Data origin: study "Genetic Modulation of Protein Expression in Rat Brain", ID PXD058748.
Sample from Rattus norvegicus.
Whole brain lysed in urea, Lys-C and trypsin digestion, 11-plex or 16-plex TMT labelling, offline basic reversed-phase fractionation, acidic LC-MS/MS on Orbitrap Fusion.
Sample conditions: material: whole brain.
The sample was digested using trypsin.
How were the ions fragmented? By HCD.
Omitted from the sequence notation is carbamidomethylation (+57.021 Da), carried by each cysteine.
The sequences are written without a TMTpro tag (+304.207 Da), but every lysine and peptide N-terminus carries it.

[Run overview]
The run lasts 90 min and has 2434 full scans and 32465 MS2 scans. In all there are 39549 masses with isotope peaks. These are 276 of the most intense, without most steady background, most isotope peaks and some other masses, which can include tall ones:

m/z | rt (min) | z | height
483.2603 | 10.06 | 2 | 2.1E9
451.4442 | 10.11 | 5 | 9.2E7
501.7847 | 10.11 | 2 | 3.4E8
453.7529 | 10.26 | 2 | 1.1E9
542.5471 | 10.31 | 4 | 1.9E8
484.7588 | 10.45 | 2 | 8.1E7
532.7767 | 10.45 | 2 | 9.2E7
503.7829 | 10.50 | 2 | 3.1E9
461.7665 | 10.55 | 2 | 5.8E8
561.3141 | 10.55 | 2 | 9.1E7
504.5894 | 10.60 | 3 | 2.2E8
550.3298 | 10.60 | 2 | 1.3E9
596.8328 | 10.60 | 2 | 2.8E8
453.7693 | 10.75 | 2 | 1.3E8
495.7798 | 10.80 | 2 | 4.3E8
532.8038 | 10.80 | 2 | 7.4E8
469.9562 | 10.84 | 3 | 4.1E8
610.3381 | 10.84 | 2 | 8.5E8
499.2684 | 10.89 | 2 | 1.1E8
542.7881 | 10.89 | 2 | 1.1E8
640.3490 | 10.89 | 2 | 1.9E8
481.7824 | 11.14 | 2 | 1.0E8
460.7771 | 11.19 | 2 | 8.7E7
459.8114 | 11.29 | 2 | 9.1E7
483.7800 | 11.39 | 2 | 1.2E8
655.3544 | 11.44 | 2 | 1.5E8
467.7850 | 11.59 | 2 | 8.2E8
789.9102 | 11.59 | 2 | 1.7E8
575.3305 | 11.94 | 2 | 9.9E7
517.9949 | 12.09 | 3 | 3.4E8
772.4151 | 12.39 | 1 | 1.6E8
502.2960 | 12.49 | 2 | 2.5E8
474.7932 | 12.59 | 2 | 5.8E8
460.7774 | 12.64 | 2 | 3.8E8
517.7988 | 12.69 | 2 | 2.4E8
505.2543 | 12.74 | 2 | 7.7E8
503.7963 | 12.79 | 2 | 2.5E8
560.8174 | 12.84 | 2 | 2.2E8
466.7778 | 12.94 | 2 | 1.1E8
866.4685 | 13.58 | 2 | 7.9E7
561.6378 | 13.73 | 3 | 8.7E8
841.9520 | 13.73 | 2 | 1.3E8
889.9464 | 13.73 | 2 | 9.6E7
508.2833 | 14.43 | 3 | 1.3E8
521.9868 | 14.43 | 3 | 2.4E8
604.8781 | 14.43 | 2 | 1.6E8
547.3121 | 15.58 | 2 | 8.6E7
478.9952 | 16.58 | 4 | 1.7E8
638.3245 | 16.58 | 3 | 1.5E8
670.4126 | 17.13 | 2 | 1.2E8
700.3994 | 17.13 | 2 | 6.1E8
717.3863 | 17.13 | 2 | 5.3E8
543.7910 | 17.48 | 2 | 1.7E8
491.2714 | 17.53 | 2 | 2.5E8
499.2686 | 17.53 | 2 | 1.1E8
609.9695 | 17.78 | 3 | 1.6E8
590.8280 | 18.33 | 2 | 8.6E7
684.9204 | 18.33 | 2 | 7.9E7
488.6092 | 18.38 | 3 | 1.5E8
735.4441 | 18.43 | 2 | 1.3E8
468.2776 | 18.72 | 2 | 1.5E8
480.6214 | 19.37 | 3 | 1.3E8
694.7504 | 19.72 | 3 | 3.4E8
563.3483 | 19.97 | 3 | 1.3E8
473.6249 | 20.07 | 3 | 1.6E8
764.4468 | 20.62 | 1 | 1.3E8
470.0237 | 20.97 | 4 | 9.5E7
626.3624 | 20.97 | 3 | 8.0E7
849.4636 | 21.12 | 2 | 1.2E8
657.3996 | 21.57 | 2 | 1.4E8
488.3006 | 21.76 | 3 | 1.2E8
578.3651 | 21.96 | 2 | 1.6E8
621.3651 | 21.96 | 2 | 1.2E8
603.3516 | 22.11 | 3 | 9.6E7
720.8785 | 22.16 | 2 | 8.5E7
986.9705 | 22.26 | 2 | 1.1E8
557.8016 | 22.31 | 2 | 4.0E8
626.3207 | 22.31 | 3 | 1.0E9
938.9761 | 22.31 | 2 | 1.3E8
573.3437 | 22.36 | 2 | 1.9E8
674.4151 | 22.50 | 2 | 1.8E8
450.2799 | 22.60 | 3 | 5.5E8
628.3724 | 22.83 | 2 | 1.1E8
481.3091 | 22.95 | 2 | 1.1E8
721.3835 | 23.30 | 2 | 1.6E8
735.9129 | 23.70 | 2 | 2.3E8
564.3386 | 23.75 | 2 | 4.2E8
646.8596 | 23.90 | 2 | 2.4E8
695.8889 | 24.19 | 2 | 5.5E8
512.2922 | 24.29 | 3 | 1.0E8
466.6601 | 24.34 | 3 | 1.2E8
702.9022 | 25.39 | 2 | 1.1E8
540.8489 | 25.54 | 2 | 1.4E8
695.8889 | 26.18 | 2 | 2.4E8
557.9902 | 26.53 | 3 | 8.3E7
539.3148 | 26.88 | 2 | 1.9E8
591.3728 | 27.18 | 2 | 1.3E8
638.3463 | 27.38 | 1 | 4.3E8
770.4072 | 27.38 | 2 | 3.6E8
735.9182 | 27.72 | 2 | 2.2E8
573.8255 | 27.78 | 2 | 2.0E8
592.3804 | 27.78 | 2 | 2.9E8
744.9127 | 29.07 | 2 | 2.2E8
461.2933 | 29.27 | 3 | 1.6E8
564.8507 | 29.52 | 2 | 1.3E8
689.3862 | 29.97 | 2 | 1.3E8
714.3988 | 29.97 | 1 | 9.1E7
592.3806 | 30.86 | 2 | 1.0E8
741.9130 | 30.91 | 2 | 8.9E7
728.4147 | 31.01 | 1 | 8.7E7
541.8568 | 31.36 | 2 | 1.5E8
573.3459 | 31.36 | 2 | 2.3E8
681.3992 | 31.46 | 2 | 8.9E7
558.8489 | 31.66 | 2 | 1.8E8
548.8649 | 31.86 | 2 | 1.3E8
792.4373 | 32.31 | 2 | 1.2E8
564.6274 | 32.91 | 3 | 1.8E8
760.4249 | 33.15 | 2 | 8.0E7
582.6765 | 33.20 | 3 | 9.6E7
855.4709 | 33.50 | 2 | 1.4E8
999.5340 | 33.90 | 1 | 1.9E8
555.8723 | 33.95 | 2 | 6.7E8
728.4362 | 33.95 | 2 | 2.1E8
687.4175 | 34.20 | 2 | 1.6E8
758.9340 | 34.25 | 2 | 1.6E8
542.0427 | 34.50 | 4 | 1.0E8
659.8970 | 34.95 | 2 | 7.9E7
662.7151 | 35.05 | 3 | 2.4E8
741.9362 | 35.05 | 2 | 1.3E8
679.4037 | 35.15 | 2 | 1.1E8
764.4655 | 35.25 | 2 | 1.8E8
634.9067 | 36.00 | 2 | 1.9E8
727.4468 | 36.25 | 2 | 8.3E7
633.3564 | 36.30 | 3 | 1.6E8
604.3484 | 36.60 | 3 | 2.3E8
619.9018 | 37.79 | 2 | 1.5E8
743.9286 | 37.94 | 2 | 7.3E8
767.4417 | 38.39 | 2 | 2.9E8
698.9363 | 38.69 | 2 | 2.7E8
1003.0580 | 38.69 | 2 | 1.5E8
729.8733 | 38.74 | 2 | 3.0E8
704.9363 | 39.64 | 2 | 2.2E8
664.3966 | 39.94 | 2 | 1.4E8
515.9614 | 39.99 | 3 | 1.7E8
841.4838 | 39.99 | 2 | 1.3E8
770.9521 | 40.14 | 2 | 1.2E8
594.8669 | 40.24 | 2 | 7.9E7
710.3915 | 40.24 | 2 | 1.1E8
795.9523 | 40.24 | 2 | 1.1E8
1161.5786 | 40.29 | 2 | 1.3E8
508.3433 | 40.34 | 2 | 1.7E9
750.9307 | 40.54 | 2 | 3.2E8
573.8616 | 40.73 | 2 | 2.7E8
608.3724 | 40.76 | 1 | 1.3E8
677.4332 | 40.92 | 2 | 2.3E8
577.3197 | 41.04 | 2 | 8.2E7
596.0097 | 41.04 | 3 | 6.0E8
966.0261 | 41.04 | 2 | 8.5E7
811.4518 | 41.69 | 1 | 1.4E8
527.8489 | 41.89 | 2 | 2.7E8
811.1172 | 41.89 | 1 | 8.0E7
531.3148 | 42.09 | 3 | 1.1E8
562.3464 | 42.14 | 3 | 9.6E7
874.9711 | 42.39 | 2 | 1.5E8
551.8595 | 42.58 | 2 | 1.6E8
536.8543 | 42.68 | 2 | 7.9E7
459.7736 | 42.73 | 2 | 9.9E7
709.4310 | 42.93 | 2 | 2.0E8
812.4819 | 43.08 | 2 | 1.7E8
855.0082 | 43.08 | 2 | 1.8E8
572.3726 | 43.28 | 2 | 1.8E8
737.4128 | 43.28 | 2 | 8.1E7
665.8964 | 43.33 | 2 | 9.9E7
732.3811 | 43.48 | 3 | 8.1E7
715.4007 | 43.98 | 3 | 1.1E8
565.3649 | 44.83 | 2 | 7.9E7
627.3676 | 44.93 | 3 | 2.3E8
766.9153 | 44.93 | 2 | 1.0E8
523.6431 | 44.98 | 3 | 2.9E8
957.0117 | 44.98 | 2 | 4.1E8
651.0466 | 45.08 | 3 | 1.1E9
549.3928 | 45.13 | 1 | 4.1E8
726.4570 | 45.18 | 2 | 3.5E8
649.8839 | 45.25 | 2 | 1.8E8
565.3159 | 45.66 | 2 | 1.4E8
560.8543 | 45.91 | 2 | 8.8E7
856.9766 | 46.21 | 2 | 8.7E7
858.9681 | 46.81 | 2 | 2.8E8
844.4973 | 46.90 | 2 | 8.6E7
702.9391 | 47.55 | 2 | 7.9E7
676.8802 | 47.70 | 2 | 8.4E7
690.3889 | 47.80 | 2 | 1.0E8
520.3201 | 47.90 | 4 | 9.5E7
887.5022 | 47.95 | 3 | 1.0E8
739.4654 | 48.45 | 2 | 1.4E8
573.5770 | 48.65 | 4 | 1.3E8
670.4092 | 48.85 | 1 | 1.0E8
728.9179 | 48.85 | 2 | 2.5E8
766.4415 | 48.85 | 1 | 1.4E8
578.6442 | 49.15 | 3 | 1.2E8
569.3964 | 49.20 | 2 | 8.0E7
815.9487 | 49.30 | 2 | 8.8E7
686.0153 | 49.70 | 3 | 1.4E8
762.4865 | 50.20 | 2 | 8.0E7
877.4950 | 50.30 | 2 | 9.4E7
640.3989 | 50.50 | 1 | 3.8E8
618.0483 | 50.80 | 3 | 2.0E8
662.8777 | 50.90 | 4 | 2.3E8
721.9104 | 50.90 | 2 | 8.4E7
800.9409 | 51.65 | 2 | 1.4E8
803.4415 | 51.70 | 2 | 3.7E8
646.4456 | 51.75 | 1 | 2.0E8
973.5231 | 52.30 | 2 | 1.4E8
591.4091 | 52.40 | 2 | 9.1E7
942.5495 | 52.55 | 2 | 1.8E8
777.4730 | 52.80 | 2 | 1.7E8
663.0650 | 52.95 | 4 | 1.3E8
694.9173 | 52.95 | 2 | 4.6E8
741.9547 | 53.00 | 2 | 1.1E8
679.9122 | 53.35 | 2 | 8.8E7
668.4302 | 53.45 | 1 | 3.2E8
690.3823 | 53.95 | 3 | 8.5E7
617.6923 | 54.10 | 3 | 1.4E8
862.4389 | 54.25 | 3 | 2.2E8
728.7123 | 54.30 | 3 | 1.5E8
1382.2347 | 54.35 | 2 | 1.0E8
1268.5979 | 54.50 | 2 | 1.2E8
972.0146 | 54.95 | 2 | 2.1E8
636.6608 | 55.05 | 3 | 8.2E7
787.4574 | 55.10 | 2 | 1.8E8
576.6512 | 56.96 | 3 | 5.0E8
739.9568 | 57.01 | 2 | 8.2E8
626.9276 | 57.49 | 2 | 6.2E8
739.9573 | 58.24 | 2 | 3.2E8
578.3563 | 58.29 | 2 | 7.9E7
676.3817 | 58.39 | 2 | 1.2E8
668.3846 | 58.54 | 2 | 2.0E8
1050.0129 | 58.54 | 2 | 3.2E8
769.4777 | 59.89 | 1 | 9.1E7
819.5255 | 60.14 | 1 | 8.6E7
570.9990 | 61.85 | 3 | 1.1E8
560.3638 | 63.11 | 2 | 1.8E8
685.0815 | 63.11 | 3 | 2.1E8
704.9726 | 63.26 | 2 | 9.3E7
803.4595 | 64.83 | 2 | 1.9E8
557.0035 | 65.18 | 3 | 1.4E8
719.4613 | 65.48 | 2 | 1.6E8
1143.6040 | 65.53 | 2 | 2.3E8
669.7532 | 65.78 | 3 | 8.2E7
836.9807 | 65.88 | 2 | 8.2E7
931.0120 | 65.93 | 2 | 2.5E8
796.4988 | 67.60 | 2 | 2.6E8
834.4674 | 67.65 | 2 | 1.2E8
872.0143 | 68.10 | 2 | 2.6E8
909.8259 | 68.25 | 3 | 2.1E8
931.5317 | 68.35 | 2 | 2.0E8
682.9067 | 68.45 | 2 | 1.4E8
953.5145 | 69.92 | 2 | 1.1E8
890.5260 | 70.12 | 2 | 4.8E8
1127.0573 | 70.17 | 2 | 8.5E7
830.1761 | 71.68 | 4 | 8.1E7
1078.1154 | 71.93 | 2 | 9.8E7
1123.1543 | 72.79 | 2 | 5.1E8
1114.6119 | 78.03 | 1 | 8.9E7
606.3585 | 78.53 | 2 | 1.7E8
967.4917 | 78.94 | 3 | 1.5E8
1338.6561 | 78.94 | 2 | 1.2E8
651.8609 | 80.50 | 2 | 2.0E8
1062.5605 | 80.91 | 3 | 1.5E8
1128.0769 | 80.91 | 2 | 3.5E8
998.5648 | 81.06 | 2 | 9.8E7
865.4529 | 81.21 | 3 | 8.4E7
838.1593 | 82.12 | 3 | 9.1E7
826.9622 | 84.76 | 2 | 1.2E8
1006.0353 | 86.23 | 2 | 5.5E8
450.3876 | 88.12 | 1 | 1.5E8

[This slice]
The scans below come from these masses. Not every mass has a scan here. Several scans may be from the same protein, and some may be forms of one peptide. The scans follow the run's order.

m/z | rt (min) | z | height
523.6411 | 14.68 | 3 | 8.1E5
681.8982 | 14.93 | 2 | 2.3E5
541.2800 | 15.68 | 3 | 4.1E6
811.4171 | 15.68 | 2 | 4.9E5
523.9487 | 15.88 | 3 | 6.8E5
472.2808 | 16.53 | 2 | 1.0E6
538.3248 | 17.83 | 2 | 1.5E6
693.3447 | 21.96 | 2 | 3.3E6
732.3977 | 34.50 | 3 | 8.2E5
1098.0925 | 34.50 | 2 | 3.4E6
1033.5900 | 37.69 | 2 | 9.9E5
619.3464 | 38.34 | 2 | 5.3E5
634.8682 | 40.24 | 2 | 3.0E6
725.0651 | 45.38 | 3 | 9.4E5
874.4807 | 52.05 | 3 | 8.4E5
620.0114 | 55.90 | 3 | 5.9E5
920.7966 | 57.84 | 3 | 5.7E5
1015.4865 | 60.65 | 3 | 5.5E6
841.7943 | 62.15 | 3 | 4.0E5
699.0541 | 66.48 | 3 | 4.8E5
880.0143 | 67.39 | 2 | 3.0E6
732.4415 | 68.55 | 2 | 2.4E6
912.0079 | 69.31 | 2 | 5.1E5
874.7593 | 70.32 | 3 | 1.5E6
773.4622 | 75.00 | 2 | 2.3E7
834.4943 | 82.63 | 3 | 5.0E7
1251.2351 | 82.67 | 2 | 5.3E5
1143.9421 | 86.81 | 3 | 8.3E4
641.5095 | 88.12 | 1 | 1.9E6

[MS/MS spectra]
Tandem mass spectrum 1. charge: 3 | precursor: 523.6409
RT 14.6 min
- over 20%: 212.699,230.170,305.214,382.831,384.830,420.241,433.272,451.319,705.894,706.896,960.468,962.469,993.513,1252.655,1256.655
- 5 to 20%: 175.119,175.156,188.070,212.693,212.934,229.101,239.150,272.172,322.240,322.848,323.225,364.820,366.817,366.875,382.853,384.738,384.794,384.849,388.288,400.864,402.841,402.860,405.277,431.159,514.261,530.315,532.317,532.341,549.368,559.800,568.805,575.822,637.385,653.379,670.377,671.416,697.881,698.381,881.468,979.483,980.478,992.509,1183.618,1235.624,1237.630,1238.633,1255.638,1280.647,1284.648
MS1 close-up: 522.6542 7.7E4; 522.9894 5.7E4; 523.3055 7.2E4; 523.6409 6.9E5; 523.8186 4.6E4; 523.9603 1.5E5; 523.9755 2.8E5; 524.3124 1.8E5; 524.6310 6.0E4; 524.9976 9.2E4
ID: QVRPMSDK - fairly confident, 90%
Protein: Kinesin-like protein KIF21A (Kif21a, D3ZCG2)
Annotation: 433.272 [b1] | 451.319 [y1] | 305.214 [whole tag] | 559.800 [b7^2] | 671.416 [b3-17] | 653.379 [y3] | 881.468 [y5] | 532.341 [b2] | 384.738 [b4-17^2] | 405.277 [a1]

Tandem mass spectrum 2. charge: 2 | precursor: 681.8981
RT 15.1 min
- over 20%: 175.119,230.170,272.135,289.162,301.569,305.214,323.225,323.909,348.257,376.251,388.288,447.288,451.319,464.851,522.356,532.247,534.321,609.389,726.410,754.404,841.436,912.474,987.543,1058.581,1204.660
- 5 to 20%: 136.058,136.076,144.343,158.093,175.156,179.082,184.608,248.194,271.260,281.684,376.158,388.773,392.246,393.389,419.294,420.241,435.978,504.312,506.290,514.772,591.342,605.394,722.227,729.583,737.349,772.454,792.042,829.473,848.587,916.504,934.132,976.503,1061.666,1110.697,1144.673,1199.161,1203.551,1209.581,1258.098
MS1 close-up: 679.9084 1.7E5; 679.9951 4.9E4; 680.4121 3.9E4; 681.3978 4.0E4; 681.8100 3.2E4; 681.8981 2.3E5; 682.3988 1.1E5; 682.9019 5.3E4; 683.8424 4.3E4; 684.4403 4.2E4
ID: AASGYSAK - confident, 99%
Protein: Valine--tRNA ligase (Vars1, Q04462)
Annotation: 376.251 [b1] | 305.214 [whole tag] | 451.319 [y1] | 348.257 [a1] | 609.389 [y3] | 754.404 [b5] | 447.288 [b2] | 841.436 [b6] | 534.321 [b3] | 912.474 [b7] | 726.410 [a5] | 522.356 [y2] | 987.543 [y7] | 591.342 [b4] | 916.504 [y6] | 136.076 [imm. Y] | 829.473 [y5] | 419.294 [a2] | 772.454 [y4]

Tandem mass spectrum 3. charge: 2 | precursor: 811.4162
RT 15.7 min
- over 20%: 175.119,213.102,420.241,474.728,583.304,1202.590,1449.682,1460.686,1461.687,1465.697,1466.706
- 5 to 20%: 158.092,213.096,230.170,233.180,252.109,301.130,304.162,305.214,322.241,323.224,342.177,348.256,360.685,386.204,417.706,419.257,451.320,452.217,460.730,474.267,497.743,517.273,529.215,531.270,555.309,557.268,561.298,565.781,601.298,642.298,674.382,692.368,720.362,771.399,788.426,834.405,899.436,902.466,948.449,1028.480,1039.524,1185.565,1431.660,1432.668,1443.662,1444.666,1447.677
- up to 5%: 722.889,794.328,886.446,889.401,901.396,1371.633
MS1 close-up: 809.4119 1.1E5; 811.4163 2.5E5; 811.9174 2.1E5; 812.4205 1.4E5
ID: DYHNNLSAVER - confident, 99%
Protein: Kelch-like protein 22 (Klhl22, D3ZZC3)
Annotation: 1202.590 [y10] | 420.241 [b1] | 175.119 [y1] | 474.728 [b5^2] | 583.304 [b2] | 561.298 [y5] | 1039.524 [y9] | 902.466 [y8] | 1185.565 [y10-17] | 474.267 [y4] | 720.362 [b3] | 305.214 [whole tag] | 674.382 [y6] | 565.781 [b7-18^2] | 788.426 [y7] | 531.270 [b6^2] | 252.109 [HN internal] | 158.092 [y1-17] | 301.130 [YH internal] | 692.368 [a3] | 529.215 [YHNN internal] | 948.449 [b5] | 834.405 [b4] | 771.399 [y7-17] | 601.298 [b8-18^2] | 342.177 [NNL internal] | 555.309 [a2] | 304.162 [y2] | 386.204 [y3-17]

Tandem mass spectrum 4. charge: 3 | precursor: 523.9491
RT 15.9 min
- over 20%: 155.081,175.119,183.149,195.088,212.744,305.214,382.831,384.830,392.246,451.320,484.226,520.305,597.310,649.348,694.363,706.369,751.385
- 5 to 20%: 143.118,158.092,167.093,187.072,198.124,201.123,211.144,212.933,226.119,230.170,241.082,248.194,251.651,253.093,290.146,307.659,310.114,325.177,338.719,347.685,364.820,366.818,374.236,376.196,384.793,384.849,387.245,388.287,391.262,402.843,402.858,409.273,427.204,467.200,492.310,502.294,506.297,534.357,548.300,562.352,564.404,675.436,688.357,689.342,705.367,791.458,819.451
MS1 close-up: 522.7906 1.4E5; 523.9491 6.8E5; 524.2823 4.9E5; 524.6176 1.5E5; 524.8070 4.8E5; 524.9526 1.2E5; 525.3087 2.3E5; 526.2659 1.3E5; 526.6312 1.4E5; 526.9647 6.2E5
ID: SQEGLGPIGHDR - confident, 99%
Protein: Dedicator of cytokinesis 9 (Dock9, F1LSM8)
Annotation: 706.369 [b4] | 484.226 [y4] | 175.119 [y1] | 751.385 [y7] | 520.305 [b2] | 392.246 [b1] | 597.310 [y5] | 694.363 [y6] | 183.149 [PI-28 internal] | 649.348 [b3] | 305.214 [whole tag] | 155.081 [GP internal] | 195.088 [GH internal] | 502.294 [b2-18] | 347.685 [y6^2] | 791.458 [a5] | 427.204 [y3] | 492.310 [a2] | 290.146 [y2] | 310.114 [GHD internal] | 467.200 [y4-17] | 376.196 [y7^2] | 819.451 [b5] | 167.093 [GH-28 internal] | 688.357 [b4-18] | 253.093 [HD internal] | 187.072 [EG internal] | 211.144 [PI internal] | 158.092 [y1-17] | 689.342 [b4-17]

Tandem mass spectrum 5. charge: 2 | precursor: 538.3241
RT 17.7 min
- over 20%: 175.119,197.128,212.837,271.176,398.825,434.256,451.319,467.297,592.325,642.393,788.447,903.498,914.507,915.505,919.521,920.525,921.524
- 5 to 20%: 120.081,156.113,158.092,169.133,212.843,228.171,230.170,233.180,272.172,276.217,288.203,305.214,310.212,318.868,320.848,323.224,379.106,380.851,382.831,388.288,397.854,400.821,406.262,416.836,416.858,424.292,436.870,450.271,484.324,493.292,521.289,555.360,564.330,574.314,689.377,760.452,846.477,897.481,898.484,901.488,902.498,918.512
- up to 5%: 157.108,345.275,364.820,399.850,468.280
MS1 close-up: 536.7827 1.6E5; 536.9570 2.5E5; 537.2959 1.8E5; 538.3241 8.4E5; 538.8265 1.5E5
ID: ESAPVLR - leaning, 80%; alternatively ESAPVIR - doubtful, 20%
Protein: Cation-independent mannose-6-phosphate receptor (Igf2r, G3V824)
Annotation for the first candidate: 175.119 [y1] | 592.325 [b3] | 642.393 [y6] | 467.297 [y4-17] | 271.176 [y2-17] | 788.447 [b5] | 434.256 [b1] | 484.324 [y4] | 305.214 [whole tag] | 521.289 [b2] | 760.452 [a5] | 158.092 [y1-17] | 555.360 [y5] | 564.330 [a3] | 288.203 [y2] | 310.212 [PVL internal] | 689.377 [b4] | 574.314 [b3-18] | 406.262 [a1] | 493.292 [a2] | 157.108 [y1-18]

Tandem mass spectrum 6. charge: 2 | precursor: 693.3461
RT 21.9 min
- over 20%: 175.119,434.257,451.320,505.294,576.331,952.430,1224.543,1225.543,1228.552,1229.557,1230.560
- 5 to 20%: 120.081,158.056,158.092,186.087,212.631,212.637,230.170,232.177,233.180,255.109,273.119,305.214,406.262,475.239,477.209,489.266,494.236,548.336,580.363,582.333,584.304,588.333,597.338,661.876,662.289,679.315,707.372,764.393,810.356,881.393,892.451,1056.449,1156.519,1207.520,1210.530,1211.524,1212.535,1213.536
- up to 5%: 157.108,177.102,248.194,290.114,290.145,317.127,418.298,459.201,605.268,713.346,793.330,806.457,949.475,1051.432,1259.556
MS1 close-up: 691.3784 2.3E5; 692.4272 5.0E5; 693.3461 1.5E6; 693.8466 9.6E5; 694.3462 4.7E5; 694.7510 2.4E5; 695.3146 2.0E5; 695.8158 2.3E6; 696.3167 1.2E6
ID: EAAMGQGFDR - confident, 99%
Protein: Carnitine O-palmitoyltransferase 2, mitochondrial (Cpt2, P18886)
Annotation: 175.119 [y1] | 952.430 [y9] | 576.331 [b3] | 434.257 [b1] | 505.294 [b2] | 305.214 [whole tag] | 120.081 [imm. F] | 158.092 [y1-17] | 707.372 [b4] | 679.315 [y6] | 494.236 [y4] | 273.119 [y2-17] | 406.262 [a1] | 881.393 [y8] | 764.393 [b5] | 810.356 [y7] | 477.209 [y4-17] | 892.451 [b6] | 662.289 [y6-17] | 548.336 [a3] | 186.087 [GQ internal] | 157.108 [y1-18] | 290.145 [y2] | 605.268 [y5-17] | 317.127 [MGQ internal] | 949.475 [b7] | 793.330 [y7-17]

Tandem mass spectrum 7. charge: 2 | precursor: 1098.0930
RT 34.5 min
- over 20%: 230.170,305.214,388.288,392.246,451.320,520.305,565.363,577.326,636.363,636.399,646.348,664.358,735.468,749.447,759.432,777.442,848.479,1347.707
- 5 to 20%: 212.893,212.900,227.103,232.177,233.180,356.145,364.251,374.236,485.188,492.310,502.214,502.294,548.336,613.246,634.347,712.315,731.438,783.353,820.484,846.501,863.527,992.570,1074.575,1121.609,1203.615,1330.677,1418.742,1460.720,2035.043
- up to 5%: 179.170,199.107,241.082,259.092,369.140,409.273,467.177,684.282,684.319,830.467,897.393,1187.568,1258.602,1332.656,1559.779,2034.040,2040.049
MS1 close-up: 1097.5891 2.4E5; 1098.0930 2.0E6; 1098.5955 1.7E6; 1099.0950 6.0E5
ID: SQGSIAPEEEQVANK - confident, 99%
Protein: SWI/SNF-related matrix-associated actin-dependent regulator of chromatin subfamily E member 1 (Smarce1, Q56A18)
Annotation: 664.358 [b4] | 848.479 [b6] | 777.442 [b5] | 636.399 [y3] | 451.320 [y1] | 565.363 [y2] | 392.246 [b1] | 749.447 [a5] | 305.214 [whole tag] | 520.305 [b2] | 636.363 [a4] | 646.348 [b4-18] | 759.432 [b5-18] | 1347.707 [y9] | 577.326 [b3] | 735.468 [y4] | 356.145 [PEE internal] | 485.188 [PEEE internal] | 613.246 [PEEEQ internal] | 712.315 [PEEEQV internal] | 227.103 [PE internal] | 1418.742 [y10] | 548.336 [y2-17] | 364.251 [a1] | 502.294 [b2-18] | 1460.720 [b11] | 492.310 [a2] | 863.527 [y5] | 820.484 [a6] | 1074.575 [b8] | 992.570 [y6] | 846.501 [y5-17] | 1203.615 [b9] | 1330.677 [y9-17] | 1121.609 [y7] | 830.467 [b6-18] | 241.082 [EE-18 internal] | 1332.656 [b10] | 1559.779 [b12] | 199.107 [PE-28 internal] | 259.092 [EE internal]

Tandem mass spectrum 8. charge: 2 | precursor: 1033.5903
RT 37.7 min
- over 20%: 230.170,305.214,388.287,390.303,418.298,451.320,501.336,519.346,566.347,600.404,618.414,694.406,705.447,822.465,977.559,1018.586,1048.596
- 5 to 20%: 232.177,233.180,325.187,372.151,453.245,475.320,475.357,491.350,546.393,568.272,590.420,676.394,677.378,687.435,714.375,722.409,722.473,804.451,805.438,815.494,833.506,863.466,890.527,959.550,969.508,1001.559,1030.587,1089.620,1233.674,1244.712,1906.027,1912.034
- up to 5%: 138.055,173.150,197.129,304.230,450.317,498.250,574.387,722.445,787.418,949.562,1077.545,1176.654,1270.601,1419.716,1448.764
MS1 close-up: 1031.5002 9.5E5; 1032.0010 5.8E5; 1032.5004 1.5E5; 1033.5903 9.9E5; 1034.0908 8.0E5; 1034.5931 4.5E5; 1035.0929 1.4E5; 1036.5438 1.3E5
ID: LTVSQGSAPVQQDK - confident, 99%
Protein: Kinesin-like protein KIF21A (Kif21a, D3ZCG2)
Annotation: 451.320 [y1] | 418.298 [b1] | 519.346 [b2] | 1018.586 [y6] | 390.303 [a1] | 305.214 [whole tag] | 618.414 [b3] | 566.347 [y2] | 977.559 [b7] | 501.336 [b2-18] | 600.404 [b3-18] | 705.447 [b4] | 694.406 [y3] | 1048.596 [b8] | 822.465 [y4] | 833.506 [b5] | 805.438 [y4-17] | 1030.587 [b8-18] | 890.527 [b6] | 590.420 [a3] | 959.550 [b7-18] | 804.451 [y4-18] | 491.350 [a2] | 568.272 [PVQQD internal] | 1089.620 [y7] | 325.187 [PVQ internal] | 815.494 [b5-18] | 1233.674 [y9] | 687.435 [b4-18] | 677.378 [y3-17] | 676.394 [y3-18] | 1001.559 [y6-17] | 372.151 [QQD internal] | 453.245 [PVQQ internal] | 1244.712 [b10] | 949.562 [a7] | 197.129 [PV internal] | 1176.654 [y8] | 1448.764 [y11]

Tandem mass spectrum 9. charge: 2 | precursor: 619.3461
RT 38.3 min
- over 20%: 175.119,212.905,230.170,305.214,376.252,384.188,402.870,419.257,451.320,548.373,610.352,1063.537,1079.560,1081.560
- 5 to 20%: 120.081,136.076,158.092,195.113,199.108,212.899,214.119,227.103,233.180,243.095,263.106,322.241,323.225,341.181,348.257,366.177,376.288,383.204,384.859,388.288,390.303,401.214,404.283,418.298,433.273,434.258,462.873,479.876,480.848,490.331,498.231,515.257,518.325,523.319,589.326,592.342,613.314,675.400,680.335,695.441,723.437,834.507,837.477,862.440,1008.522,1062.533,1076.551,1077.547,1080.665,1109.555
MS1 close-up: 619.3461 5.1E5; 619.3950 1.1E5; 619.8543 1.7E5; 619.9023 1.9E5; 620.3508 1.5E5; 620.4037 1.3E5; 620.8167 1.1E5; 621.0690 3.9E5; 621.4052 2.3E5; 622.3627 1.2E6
ID: AFSLNPER - confident, 99%
Protein: FRY microtubule binding protein (Fry, A0A096MKB4)
Annotation: 175.119 [y1] | 305.214 [whole tag] | 384.188 [y3-17] | 610.352 [b3] | 376.252 [b1] | 401.214 [y3] | 498.231 [y4-17] | 837.477 [b5] | 523.319 [b2] | 158.092 [y1-17] | 120.081 [imm. F] | 348.257 [a1] | 592.342 [b3-18] | 723.437 [b4] | 862.440 [y7] | 515.257 [y4] | 695.441 [a4] | 383.204 [y3-18]

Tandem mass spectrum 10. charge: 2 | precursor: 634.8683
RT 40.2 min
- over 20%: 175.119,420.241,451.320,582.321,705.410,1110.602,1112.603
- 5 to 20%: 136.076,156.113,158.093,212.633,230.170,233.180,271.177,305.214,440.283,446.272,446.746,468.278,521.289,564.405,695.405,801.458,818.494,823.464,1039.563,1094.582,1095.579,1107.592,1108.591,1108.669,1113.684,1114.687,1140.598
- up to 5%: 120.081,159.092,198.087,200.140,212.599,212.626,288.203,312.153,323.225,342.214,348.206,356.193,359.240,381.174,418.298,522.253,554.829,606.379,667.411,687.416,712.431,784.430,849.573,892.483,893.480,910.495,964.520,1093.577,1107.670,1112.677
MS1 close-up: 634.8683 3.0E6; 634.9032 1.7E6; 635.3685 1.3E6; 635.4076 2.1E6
ID: YNLQSALR - confident, 99%
Protein: Contactin-associated protein 1 (Cntnap1, P97846)
Annotation: 175.119 [y1] | 582.321 [b2] | 695.405 [b3] | 305.214 [whole tag] | 468.278 [b1] | 158.093 [y1-17] | 136.076 [imm. Y] | 801.458 [y7] | 440.283 [a1] | 823.464 [b4] | 446.272 [y4] | 271.177 [y2-17] | 288.203 [y2] | 784.430 [y7-17] | 910.495 [b5] | 667.411 [a3] | 359.240 [y3] | 687.416 [y6] | 356.193 [NLQ internal] | 892.483 [b5-18] | 342.214 [y3-17]

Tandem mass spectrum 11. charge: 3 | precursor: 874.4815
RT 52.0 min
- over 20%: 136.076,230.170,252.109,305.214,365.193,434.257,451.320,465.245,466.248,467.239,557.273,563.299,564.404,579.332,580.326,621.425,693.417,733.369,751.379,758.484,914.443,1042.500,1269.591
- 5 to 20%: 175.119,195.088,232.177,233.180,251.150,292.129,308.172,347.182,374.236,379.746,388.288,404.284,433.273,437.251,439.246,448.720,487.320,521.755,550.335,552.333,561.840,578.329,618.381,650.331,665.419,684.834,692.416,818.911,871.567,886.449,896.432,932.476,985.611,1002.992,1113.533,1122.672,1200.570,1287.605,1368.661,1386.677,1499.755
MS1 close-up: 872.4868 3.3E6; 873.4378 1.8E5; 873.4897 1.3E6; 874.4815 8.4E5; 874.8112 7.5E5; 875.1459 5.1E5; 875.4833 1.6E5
ID: EESTYQASSVLHNIHGLK - confident, 99%
Protein: Inactive dipeptidyl peptidase 10 (Dpp10, Q6Q629)
Annotation: 621.425 [y3] | 758.484 [y4] | 451.320 [y1] | 751.379 [b4] | 914.443 [b5] | 136.076 [imm. Y] | 1042.500 [b6] | 733.369 [b4-18] | 305.214 [whole tag] | 434.257 [b1] | 564.404 [y2] | 252.109 [HN internal] | 365.193 [LHN internal] | 563.299 [b2] | 1269.591 [b9-18] | 985.611 [y6] | 1499.755 [b11] | 871.567 [y5] | 1113.533 [b7] | 650.331 [b3] | 1368.661 [b10-18] | 292.129 [YQ internal] | 1122.672 [y7] | 251.150 [LH internal] | 379.746 [y4^2] | 818.911 [b12^2] | 896.432 [b5-18] | 1200.570 [b8] | 561.840 [y7^2] | 437.251 [SVLH internal] | 1386.677 [b10] | 618.381 [y8^2] | 308.172 [IHG internal] | 195.088 [HG internal] | 932.476 [b14^2] | 886.449 [a5] | 1287.605 [b9]

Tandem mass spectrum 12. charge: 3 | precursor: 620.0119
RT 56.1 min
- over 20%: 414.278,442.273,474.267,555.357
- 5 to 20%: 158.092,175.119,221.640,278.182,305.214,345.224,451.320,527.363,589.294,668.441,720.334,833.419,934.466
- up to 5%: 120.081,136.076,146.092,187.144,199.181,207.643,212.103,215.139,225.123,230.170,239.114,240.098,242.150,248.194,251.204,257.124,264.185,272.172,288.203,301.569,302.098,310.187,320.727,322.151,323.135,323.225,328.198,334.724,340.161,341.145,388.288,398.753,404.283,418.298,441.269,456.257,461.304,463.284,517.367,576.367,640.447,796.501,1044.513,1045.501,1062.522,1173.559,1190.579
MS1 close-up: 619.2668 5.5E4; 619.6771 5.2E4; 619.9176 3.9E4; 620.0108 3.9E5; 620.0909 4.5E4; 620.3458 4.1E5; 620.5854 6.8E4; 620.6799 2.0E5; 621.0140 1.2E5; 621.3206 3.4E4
ID: HILQQTLMDEGLR - confident, 99%
Protein: Ngfi-A binding protein 2, isoform CRA_a (Nab2, A6HQW5)
Annotation: 442.273 [b1] | 555.357 [b2] | 474.267 [y4] | 414.278 [a1] | 345.224 [y3] | 668.441 [b3] | 175.119 [y1] | 720.334 [y6] | 305.214 [whole tag] | 589.294 [y5] | 527.363 [a2] | 934.466 [y8] | 833.419 [y7] | 158.092 [y1-17] | 278.182 [b2^2] | 221.640 [b1^2] | 242.150 [LQ internal] | 456.257 [y4-18] | 302.098 [DEG internal] | 796.501 [b4] | 187.144 [TL-28 internal] | 1045.501 [y9-17] | 334.724 [b3^2] | 398.753 [b4^2] | 640.447 [a3] | 215.139 [TL internal] | 328.198 [y3-17] | 1062.522 [y9] | 1173.559 [y10-17] | 257.124 [QQ internal] | 1044.513 [y9-18] | 1190.579 [y10] | 288.203 [y2]

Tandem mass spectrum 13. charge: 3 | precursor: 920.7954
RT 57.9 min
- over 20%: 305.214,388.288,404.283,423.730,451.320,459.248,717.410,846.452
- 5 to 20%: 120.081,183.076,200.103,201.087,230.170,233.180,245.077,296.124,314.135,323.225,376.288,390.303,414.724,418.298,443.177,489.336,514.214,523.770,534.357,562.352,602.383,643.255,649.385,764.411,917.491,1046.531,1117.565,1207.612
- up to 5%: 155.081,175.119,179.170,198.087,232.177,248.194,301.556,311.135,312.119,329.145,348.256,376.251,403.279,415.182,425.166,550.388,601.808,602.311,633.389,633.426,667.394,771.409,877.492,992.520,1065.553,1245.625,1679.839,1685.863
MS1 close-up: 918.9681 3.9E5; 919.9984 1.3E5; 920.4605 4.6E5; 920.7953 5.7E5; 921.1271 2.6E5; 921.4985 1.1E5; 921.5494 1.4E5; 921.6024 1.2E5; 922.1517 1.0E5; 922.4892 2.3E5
ID: VPTDEAEAQM[Oxidation]LGSADLDDMK - tentative, 60%; alternatively VPTDEAEAQMLGSADLDDM[Oxidation]K - doubtful, 30%
Protein: Anion exchange protein 3 (Slc4a3, P23348)
Annotation for the first candidate: 404.283 [b1] | 305.214 [whole tag] | 451.320 [y1] | 717.410 [b4] | 846.452 [b5] | 376.288 [a1] | 443.177 [PTDE internal] | 917.491 [b6] | 602.383 [b3] | 1046.531 [b7] | 643.255 [PTDEAE internal] | 1117.565 [b8] | 314.135 [PTD internal] | 514.214 [PTDEA internal] | 296.124 [PTD-18 internal] | 1245.625 [b9] | 415.182 [ADLD internal] | 329.145 [EAQ internal] | 311.135 [EAQ-18 internal]

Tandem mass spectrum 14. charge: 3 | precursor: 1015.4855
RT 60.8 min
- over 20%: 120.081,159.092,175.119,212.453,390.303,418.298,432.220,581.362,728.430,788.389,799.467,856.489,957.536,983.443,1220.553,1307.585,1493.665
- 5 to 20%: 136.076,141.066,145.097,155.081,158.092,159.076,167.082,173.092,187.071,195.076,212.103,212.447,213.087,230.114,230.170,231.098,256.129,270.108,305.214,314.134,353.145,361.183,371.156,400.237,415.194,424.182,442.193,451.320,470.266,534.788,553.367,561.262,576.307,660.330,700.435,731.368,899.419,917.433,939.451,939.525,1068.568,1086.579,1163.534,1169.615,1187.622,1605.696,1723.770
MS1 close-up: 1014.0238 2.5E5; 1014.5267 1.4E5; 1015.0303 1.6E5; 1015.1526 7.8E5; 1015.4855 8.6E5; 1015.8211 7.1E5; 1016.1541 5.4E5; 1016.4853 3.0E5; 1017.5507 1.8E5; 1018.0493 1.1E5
ID: IYFAGTETATQWSGYM[Oxidation]EGAVEAGER - fairly confident, 90%
Protein: Amine oxidase [flavin-containing] A (Maoa, P21396)
Annotation: 728.430 [b3] | 418.298 [b1] | 581.362 [b2] | 799.467 [b4] | 1307.585 [y13-64] | 856.489 [b5] | 432.220 [y4] | 390.303 [a1] | 1220.553 [y12-64] | 175.119 [y1] | 159.092 [imm. W] | 1493.665 [y14-64] | 957.536 [b6] | 120.081 [imm. F] | 788.389 [y8] | 700.435 [a3] | 1086.579 [b7] | 731.368 [y7] | 212.103 [TQ-18 internal] | 305.214 [whole tag] | 230.114 [TQ internal] | 939.525 [b6-18] | 561.262 [y5] | 213.087 [TE-18 internal] | 136.076 [imm. Y] | 1163.534 [y11-64] | 660.330 [y6] | 917.433 [y9] | 173.092 [TA internal] | 899.419 [y9-18] | 158.092 [y1-17] | 1169.615 [b8-18] | 231.098 [TE internal] | 141.066 [GT-18 internal] | 1187.622 [b8] | 159.076 [GT internal] | 553.367 [a2] | 361.183 [y3] | 415.194 [y4-17] | 145.097 [TA-28 internal] | 187.071 [EG internal] | 155.081 [TA-18 internal] | 1068.568 [b7-18]

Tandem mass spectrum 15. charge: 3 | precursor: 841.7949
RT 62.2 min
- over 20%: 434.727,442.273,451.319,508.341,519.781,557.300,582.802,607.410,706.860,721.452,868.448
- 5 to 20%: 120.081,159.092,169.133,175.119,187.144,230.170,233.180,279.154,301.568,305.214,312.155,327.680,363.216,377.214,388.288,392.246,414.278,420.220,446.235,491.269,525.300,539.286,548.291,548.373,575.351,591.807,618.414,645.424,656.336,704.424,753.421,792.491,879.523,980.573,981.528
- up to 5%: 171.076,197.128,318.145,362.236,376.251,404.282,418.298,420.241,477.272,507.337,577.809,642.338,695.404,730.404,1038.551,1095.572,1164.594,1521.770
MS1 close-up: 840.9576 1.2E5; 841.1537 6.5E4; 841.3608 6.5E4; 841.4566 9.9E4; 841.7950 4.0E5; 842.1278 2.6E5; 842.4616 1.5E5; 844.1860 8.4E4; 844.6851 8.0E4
ID: HDPVDLGGSFTLTSANVGK - confident, 99%
Protein: PH domain leucine-rich repeat protein phosphatase 1 (Phlpp1, Q9WTR8)
Annotation: 508.341 [y2] | 557.300 [b2] | 434.727 [b5^2] | 582.802 [b9-18^2] | 868.448 [b5] | 451.319 [y1] | 442.273 [b1] | 706.860 [b11-18^2] | 721.452 [y4] | 607.410 [y3] | 519.781 [b7^2] | 548.291 [b8^2] | 305.214 [whole tag] | 753.421 [b4] | 591.807 [b9^2] | 120.081 [imm. F] | 491.269 [b6^2] | 312.155 [DPV internal] | 327.680 [b3^2] | 981.528 [b6] | 377.214 [b4^2] | 792.491 [y5] | 414.278 [a1] | 879.523 [y6] | 656.336 [b10-18^2] | 704.424 [y4-17] | 279.154 [b2^2] | 980.573 [y7] | 169.133 [PV-28 internal] | 539.286 [b2-18] | 1038.551 [b7] | 1095.572 [b8] | 1164.594 [b9-18] | 197.128 [PV internal]

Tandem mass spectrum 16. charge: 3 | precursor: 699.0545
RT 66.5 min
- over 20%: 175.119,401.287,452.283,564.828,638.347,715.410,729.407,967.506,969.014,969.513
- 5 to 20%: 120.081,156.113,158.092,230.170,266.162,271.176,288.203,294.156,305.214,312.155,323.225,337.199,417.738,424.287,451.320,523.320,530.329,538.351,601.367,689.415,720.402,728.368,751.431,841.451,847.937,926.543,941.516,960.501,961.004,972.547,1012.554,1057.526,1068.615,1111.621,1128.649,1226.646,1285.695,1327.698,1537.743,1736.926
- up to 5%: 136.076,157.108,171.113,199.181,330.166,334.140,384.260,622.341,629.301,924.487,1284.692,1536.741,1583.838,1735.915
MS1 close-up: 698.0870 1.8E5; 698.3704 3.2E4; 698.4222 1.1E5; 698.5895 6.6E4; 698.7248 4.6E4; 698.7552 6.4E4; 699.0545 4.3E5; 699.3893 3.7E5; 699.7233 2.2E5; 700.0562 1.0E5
ID: FADLTDVASRNAELLR - confident, 99%
Protein: Glial fibrillary acidic protein (Gfap, P47819)
Annotation: 175.119 [y1] | 564.828 [y10^2] | 729.407 [y13^2] | 638.347 [b3] | 401.287 [y3] | 967.506 [b6] | 715.410 [y6] | 452.283 [b1] | 120.081 [imm. F] | 158.092 [y1-17] | 847.937 [b13^2] | 1012.554 [y9-17] | 941.516 [y8-17] | 601.367 [y5] | 751.431 [b4] | 523.320 [b2] | 305.214 [whole tag] | 271.176 [y2-17] | 1111.621 [y10-17] | 1128.649 [y10] | 288.203 [y2] | 1327.698 [y12-17] | 424.287 [a1] | 1226.646 [y11-17] | 312.155 [DLT-18 internal] | 530.329 [y4] | 720.402 [y13-18^2] | 157.108 [y1-18] | 384.260 [y3-17] | 330.166 [DLT internal] | 622.341 [y11^2] | 171.113 [VA internal]

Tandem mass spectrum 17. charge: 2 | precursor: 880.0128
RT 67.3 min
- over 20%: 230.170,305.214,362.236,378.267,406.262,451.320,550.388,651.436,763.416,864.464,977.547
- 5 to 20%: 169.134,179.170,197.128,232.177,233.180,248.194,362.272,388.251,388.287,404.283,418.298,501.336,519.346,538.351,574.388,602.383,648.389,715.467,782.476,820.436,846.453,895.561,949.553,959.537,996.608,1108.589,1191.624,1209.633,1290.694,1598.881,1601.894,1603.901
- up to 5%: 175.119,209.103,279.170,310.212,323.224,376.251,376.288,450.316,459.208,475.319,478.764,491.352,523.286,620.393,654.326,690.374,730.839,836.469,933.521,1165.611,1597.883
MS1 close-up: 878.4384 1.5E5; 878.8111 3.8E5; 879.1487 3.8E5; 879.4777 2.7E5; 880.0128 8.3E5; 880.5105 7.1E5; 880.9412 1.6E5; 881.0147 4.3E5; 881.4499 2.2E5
ID: TIEDTLMTVK - confident, 99%
Protein: Arfaptin-1 (Arfip1, Q9JHU5)
Annotation: 406.262 [b1] | 451.320 [y1] | 763.416 [b4] | 305.214 [whole tag] | 864.464 [b5] | 977.547 [b6] | 651.436 [y3] | 550.388 [y2] | 378.267 [a1] | 648.389 [b3] | 782.476 [y4] | 519.346 [b2] | 1108.589 [b7] | 1191.624 [b8-18] | 846.453 [b5-18] | 959.537 [b6-18] | 996.608 [y6] | 895.561 [y5] | 949.553 [a6] | 501.336 [b2-18] | 1209.633 [b8] | 1290.694 [b9-18] | 491.352 [a2] | 459.208 [IEDT internal] | 620.393 [a3] | 836.469 [a5]

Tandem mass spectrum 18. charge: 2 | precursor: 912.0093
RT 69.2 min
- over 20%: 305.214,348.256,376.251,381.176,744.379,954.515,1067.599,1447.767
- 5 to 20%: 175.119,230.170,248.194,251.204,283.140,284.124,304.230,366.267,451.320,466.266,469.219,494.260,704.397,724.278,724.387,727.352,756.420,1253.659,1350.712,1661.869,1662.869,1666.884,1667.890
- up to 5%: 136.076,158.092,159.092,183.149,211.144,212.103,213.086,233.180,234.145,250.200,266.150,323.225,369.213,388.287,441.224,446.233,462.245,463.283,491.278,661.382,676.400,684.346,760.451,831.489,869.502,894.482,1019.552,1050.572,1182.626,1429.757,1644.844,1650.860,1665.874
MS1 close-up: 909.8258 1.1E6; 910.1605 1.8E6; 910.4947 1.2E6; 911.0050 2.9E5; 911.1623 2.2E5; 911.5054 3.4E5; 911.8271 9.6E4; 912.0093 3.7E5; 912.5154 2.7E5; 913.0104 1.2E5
ID: APPADLPLPGGAWTR - confident, 99%
Protein: PH domain leucine-rich repeat protein phosphatase 1 (Phlpp1, Q9WTR8)
Annotation: 348.256 [a1] | 1067.599 [y10] | 376.251 [b1] | 954.515 [y9] | 305.214 [whole tag] | 381.176 [PPAD internal] | 1447.767 [y14] | 744.379 [y7] | 284.124 [PAD internal] | 175.119 [y1] | 727.352 [y7-17] | 724.387 [y14^2] | 756.420 [b5] | 283.140 [PGGA internal] | 1350.712 [y13] | 494.260 [PPADL internal] | 469.219 [PGGAW internal] | 1253.659 [y12] | 212.103 [PGG internal] | 159.092 [imm. W] | 211.144 [LP internal] | 158.092 [y1-17] | 1429.757 [y14-18] | 462.245 [y3] | 1182.626 [y11] | 1050.572 [y10-17] | 869.502 [b6] | 266.150 [PPA internal] | 183.149 [LP-28 internal]

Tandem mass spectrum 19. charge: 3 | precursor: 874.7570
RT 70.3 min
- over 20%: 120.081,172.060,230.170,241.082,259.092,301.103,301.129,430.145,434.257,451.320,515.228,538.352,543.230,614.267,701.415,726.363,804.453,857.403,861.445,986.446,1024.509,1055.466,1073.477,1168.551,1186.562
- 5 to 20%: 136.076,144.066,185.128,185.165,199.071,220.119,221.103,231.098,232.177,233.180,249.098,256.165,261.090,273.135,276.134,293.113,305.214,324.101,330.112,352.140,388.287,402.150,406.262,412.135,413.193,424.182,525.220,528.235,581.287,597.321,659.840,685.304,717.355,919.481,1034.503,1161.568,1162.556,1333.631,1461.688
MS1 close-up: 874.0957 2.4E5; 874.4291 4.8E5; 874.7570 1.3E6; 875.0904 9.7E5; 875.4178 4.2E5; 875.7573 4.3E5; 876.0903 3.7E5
ID: EYEMESLFQHYCYSK - confident, 99%
Protein: Xaa-Pro dipeptidase (Pepd, Q5I0D7)
Annotation: 726.363 [b3] | 538.352 [y2] | 1073.477 [b6] | 861.445 [y4] | 1055.466 [b6-18] | 451.320 [y1] | 857.403 [b4] | 986.446 [b5] | 434.257 [b1] | 701.415 [y3] | 1024.509 [y5] | 1168.551 [b7-18] | 120.081 [imm. F] | 301.129 [HY internal] | 1186.562 [b7] | 305.214 [whole tag] | 597.321 [b2] | 273.135 [HY-28 internal] | 1333.631 [b8] | 136.076 [imm. Y] | 1161.568 [y6] | 1461.688 [b9] | 261.090 [EM internal] | 406.262 [a1] | 276.134 [FQ internal] | 324.101 [YC internal] | 413.193 [FQH internal] | 581.287 [y6^2] | 293.113 [YE internal]

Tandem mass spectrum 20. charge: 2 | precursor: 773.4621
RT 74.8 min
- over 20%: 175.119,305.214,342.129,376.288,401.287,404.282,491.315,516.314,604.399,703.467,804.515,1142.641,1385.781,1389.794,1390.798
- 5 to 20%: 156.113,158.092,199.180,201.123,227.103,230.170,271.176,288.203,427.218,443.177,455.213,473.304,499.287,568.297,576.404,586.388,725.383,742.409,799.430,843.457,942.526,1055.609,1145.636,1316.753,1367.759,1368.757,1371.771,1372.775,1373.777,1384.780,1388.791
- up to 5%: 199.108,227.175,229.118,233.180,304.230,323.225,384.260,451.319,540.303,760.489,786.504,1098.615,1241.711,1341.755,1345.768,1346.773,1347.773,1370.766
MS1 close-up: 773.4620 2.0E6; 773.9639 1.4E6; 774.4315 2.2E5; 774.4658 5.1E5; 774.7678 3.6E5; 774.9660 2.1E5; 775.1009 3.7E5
ID: VSIVTPEDILR - confident, 99%
Protein: Ubiquitin carboxyl-terminal hydrolase (Usp14, Q5U2N2)
Annotation: 401.287 [y3] | 175.119 [y1] | 404.282 [b1] | 342.129 [PED internal] | 376.288 [a1] | 491.315 [b2] | 516.314 [y4] | 703.467 [b4] | 1142.641 [y10] | 604.399 [b3] | 305.214 [whole tag] | 804.515 [b5] | 742.409 [y6] | 158.092 [y1-17] | 455.213 [PEDI internal] | 942.526 [y8] | 271.176 [y2-17] | 427.218 [VTPE internal] | 586.388 [b3-18] | 443.177 [TPED internal] | 843.457 [y7] | 1145.636 [b8] | 473.304 [b2-18] | 725.383 [y6-17] | 576.404 [a3] | 227.103 [PE internal] | 1055.609 [y9] | 288.203 [y2] | 201.123 [SI internal] | 568.297 [PEDIL internal] | 499.287 [y4-17] | 199.180 [IL-28 internal] | 199.108 [TP internal] | 229.118 [DI internal] | 786.504 [b5-18] | 384.260 [y3-17] | 227.175 [IL internal]

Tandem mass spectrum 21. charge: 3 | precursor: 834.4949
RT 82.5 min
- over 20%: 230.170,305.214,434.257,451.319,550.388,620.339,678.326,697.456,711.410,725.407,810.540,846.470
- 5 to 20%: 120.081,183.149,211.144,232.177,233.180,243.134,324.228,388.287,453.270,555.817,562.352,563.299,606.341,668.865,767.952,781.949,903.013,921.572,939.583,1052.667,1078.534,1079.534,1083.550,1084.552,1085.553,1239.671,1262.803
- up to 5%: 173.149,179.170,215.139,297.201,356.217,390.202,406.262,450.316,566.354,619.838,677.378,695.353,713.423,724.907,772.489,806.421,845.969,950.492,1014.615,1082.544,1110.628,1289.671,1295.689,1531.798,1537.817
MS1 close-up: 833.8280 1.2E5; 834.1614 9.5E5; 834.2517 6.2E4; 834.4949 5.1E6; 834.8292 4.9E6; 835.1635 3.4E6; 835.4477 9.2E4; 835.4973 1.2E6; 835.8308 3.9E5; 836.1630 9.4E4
ID: EEDKEPLIELFVK - confident, 99%
Protein: Chloride intracellular channel protein 4 (Clic4, Q9Z0W7)
Annotation: 451.319 [y1] | 550.388 [y2] | 678.326 [b3] | 620.339 [b5^2] | 697.456 [y3] | 725.407 [b7^2] | 846.470 [b9^2] | 305.214 [whole tag] | 434.257 [b1] | 810.540 [y4] | 668.865 [b6^2] | 781.949 [b8^2] | 939.583 [y5] | 1239.671 [b5] | 563.299 [b2] | 1262.803 [y8] | 211.144 [PL internal] | 903.013 [b10^2] | 555.817 [b4^2] | 453.270 [EPLI internal] | 562.352 [KE internal] | 1052.667 [y6] | 183.149 [PL-28 internal] | 243.134 [IE internal] | 120.081 [imm. F] | 921.572 [y5-18] | 324.228 [PLI internal] | 406.262 [a1] | 772.489 [KEPL internal] | 806.421 [EDKE internal] | 566.354 [PLIEL internal] | 677.378 [EDK internal] | 1110.628 [b4] | 356.217 [LIE internal] | 713.423 [PLIELF internal] | 390.202 [ELF internal] | 215.139 [IE-28 internal]

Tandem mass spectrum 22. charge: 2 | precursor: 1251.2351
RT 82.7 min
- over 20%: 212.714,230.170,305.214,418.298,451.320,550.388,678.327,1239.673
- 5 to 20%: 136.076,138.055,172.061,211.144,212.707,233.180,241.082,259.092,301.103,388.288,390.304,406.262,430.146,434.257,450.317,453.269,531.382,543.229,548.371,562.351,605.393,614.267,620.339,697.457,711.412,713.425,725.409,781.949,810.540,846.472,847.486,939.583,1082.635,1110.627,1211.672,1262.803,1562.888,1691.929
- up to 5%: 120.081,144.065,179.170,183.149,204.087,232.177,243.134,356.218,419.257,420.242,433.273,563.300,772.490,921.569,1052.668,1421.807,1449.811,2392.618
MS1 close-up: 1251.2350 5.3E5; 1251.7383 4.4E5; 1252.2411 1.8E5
The same neutral mass as scan 21, at another charge and at about the same time. Shared peaks include that scan's b9^2, y1, y2, y3, y4, y5, y6 and y8.
ID: EEDKEPLIELFVK - confident, 99%
Protein: Chloride intracellular channel protein 4 (Clic4, Q9Z0W7)
Annotation: 451.320 [y1] | 305.214 [whole tag] | 678.327 [b3] | 1239.673 [b5] | 550.388 [y2] | 434.257 [b1] | 697.457 [y3] | 846.472 [b9^2] | 725.409 [b7^2] | 1211.672 [a5] | 1110.627 [b4] | 810.540 [y4] | 562.351 [KE internal] | 1691.929 [b9] | 781.949 [b8^2] | 1262.803 [y8] | 1082.635 [a4] | 211.144 [PL internal] | 939.583 [y5] | 1562.888 [b8] | 453.269 [EPLI internal] | 713.425 [PLIELF internal] | 406.262 [a1] | 1421.807 [a7] | 120.081 [imm. F] | 356.218 [LIE internal] | 1052.668 [y6] | 921.569 [y5-18] | 563.300 [b2] | 1449.811 [b7] | 772.490 [KEPL internal] | 243.134 [IE internal] | 183.149 [PL-28 internal]

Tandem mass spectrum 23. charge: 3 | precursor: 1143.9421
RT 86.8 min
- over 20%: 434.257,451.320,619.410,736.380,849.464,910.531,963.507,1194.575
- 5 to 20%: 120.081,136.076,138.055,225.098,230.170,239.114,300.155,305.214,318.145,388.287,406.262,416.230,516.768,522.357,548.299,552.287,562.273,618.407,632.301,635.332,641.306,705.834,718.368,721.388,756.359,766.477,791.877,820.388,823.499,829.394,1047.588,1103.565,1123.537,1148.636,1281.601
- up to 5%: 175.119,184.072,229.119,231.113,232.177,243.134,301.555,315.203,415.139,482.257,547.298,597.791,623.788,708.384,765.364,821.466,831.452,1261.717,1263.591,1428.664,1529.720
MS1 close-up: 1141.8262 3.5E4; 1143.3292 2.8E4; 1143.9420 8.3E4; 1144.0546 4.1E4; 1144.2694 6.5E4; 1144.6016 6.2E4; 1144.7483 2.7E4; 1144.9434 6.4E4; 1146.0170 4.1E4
ID: ENSTLNCASFTAGIVEAVLTHSGFPAK - confident, 99%
Protein: Trafficking protein particle complex subunit 5 (Trappc5, B0BNE3)
Annotation: 619.410 [y3] | 451.320 [y1] | 963.507 [b6] | 849.464 [b5] | 736.380 [b4] | 910.531 [y6] | 434.257 [b1] | 1194.575 [b8] | 823.499 [y5] | 120.081 [imm. F] | 1047.588 [y7] | 1123.537 [b7] | 548.299 [b2] | 635.332 [b3] | 766.477 [y4] | 305.214 [whole tag] | 1148.636 [y8] | 718.368 [b4-18] | 239.114 [TH internal] | 1281.601 [b9] | 522.357 [y2] | 300.155 [VEA internal] | 225.098 [HS internal] | 406.262 [a1] | 1261.717 [y9] | 1529.720 [b11] | 708.384 [a4] | 1263.591 [b9-18] | 1428.664 [b10] | 831.452 [b5-18] | 821.466 [y13-18^2] | 229.119 [VE internal]

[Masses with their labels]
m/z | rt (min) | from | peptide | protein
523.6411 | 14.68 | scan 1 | QVRPMSDK | Kif21a
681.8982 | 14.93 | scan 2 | AASGYSAK | Vars1
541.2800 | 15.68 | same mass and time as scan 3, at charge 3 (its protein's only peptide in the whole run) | DYHNNLSAVER | Klhl22 (rests on one peptide)
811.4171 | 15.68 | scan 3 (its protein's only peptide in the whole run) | DYHNNLSAVER | Klhl22 (rests on one peptide)
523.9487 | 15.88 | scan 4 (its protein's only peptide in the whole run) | SQEGLGPIGHDR | Dock9 (rests on one peptide)
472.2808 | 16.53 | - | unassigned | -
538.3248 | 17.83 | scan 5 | ESAPVLR (I or L uncertain) | Igf2r
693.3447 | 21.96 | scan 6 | EAAMGQGFDR | Cpt2
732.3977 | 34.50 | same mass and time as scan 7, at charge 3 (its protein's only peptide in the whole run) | SQGSIAPEEEQVANK | Smarce1 (rests on one peptide)
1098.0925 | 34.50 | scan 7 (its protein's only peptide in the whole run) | SQGSIAPEEEQVANK | Smarce1 (rests on one peptide)
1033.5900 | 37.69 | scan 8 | LTVSQGSAPVQQDK | Kif21a
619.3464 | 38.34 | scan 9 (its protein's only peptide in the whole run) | AFSLNPER | Fry (rests on one peptide)
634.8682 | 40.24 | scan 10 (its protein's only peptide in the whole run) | YNLQSALR | Cntnap1 (rests on one peptide)
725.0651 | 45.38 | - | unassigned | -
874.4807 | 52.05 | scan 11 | EESTYQASSVLHNIHGLK | Dpp10
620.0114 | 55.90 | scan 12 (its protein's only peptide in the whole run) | HILQQTLMDEGLR | Nab2 (rests on one peptide)
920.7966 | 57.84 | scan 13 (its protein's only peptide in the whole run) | VPTDEAEAQM[Oxidation]LGSADLDDMK (site uncertain) | Slc4a3 (rests on one peptide)
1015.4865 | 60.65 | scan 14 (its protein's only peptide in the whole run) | IYFAGTETATQWSGYM[Oxidation]EGAVEAGER | Maoa (rests on one peptide)
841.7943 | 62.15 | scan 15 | HDPVDLGGSFTLTSANVGK | Phlpp1
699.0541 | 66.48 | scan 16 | FADLTDVASRNAELLR | Gfap
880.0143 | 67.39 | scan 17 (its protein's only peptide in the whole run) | TIEDTLMTVK | Arfip1 (rests on one peptide)
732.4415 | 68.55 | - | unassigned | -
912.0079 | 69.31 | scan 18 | APPADLPLPGGAWTR | Phlpp1
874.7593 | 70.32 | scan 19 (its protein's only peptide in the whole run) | EYEMESLFQHYCYSK | Pepd (rests on one peptide)
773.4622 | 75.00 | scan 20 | VSIVTPEDILR | Usp14
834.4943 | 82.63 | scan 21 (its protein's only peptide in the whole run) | EEDKEPLIELFVK | Clic4 (rests on one peptide)
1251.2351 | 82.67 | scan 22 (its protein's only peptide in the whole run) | EEDKEPLIELFVK | Clic4 (rests on one peptide)
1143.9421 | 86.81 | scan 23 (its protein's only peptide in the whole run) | ENSTLNCASFTAGIVEAVLTHSGFPAK | Trappc5 (rests on one peptide)
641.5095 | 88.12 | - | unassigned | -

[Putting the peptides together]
- Scans 1 and 8: 2 peptides of Kinesin-like protein KIF21A (Kif21a, D3ZCG2). These scans cover residues 838-845 and 1292-1305 of its 1672 residues.
- Scans 15 and 18: 2 peptides of PH domain leucine-rich repeat protein phosphatase 1 (Phlpp1, Q9WTR8). These scans cover residues 265-279 and 1235-1253 of its 1696 residues.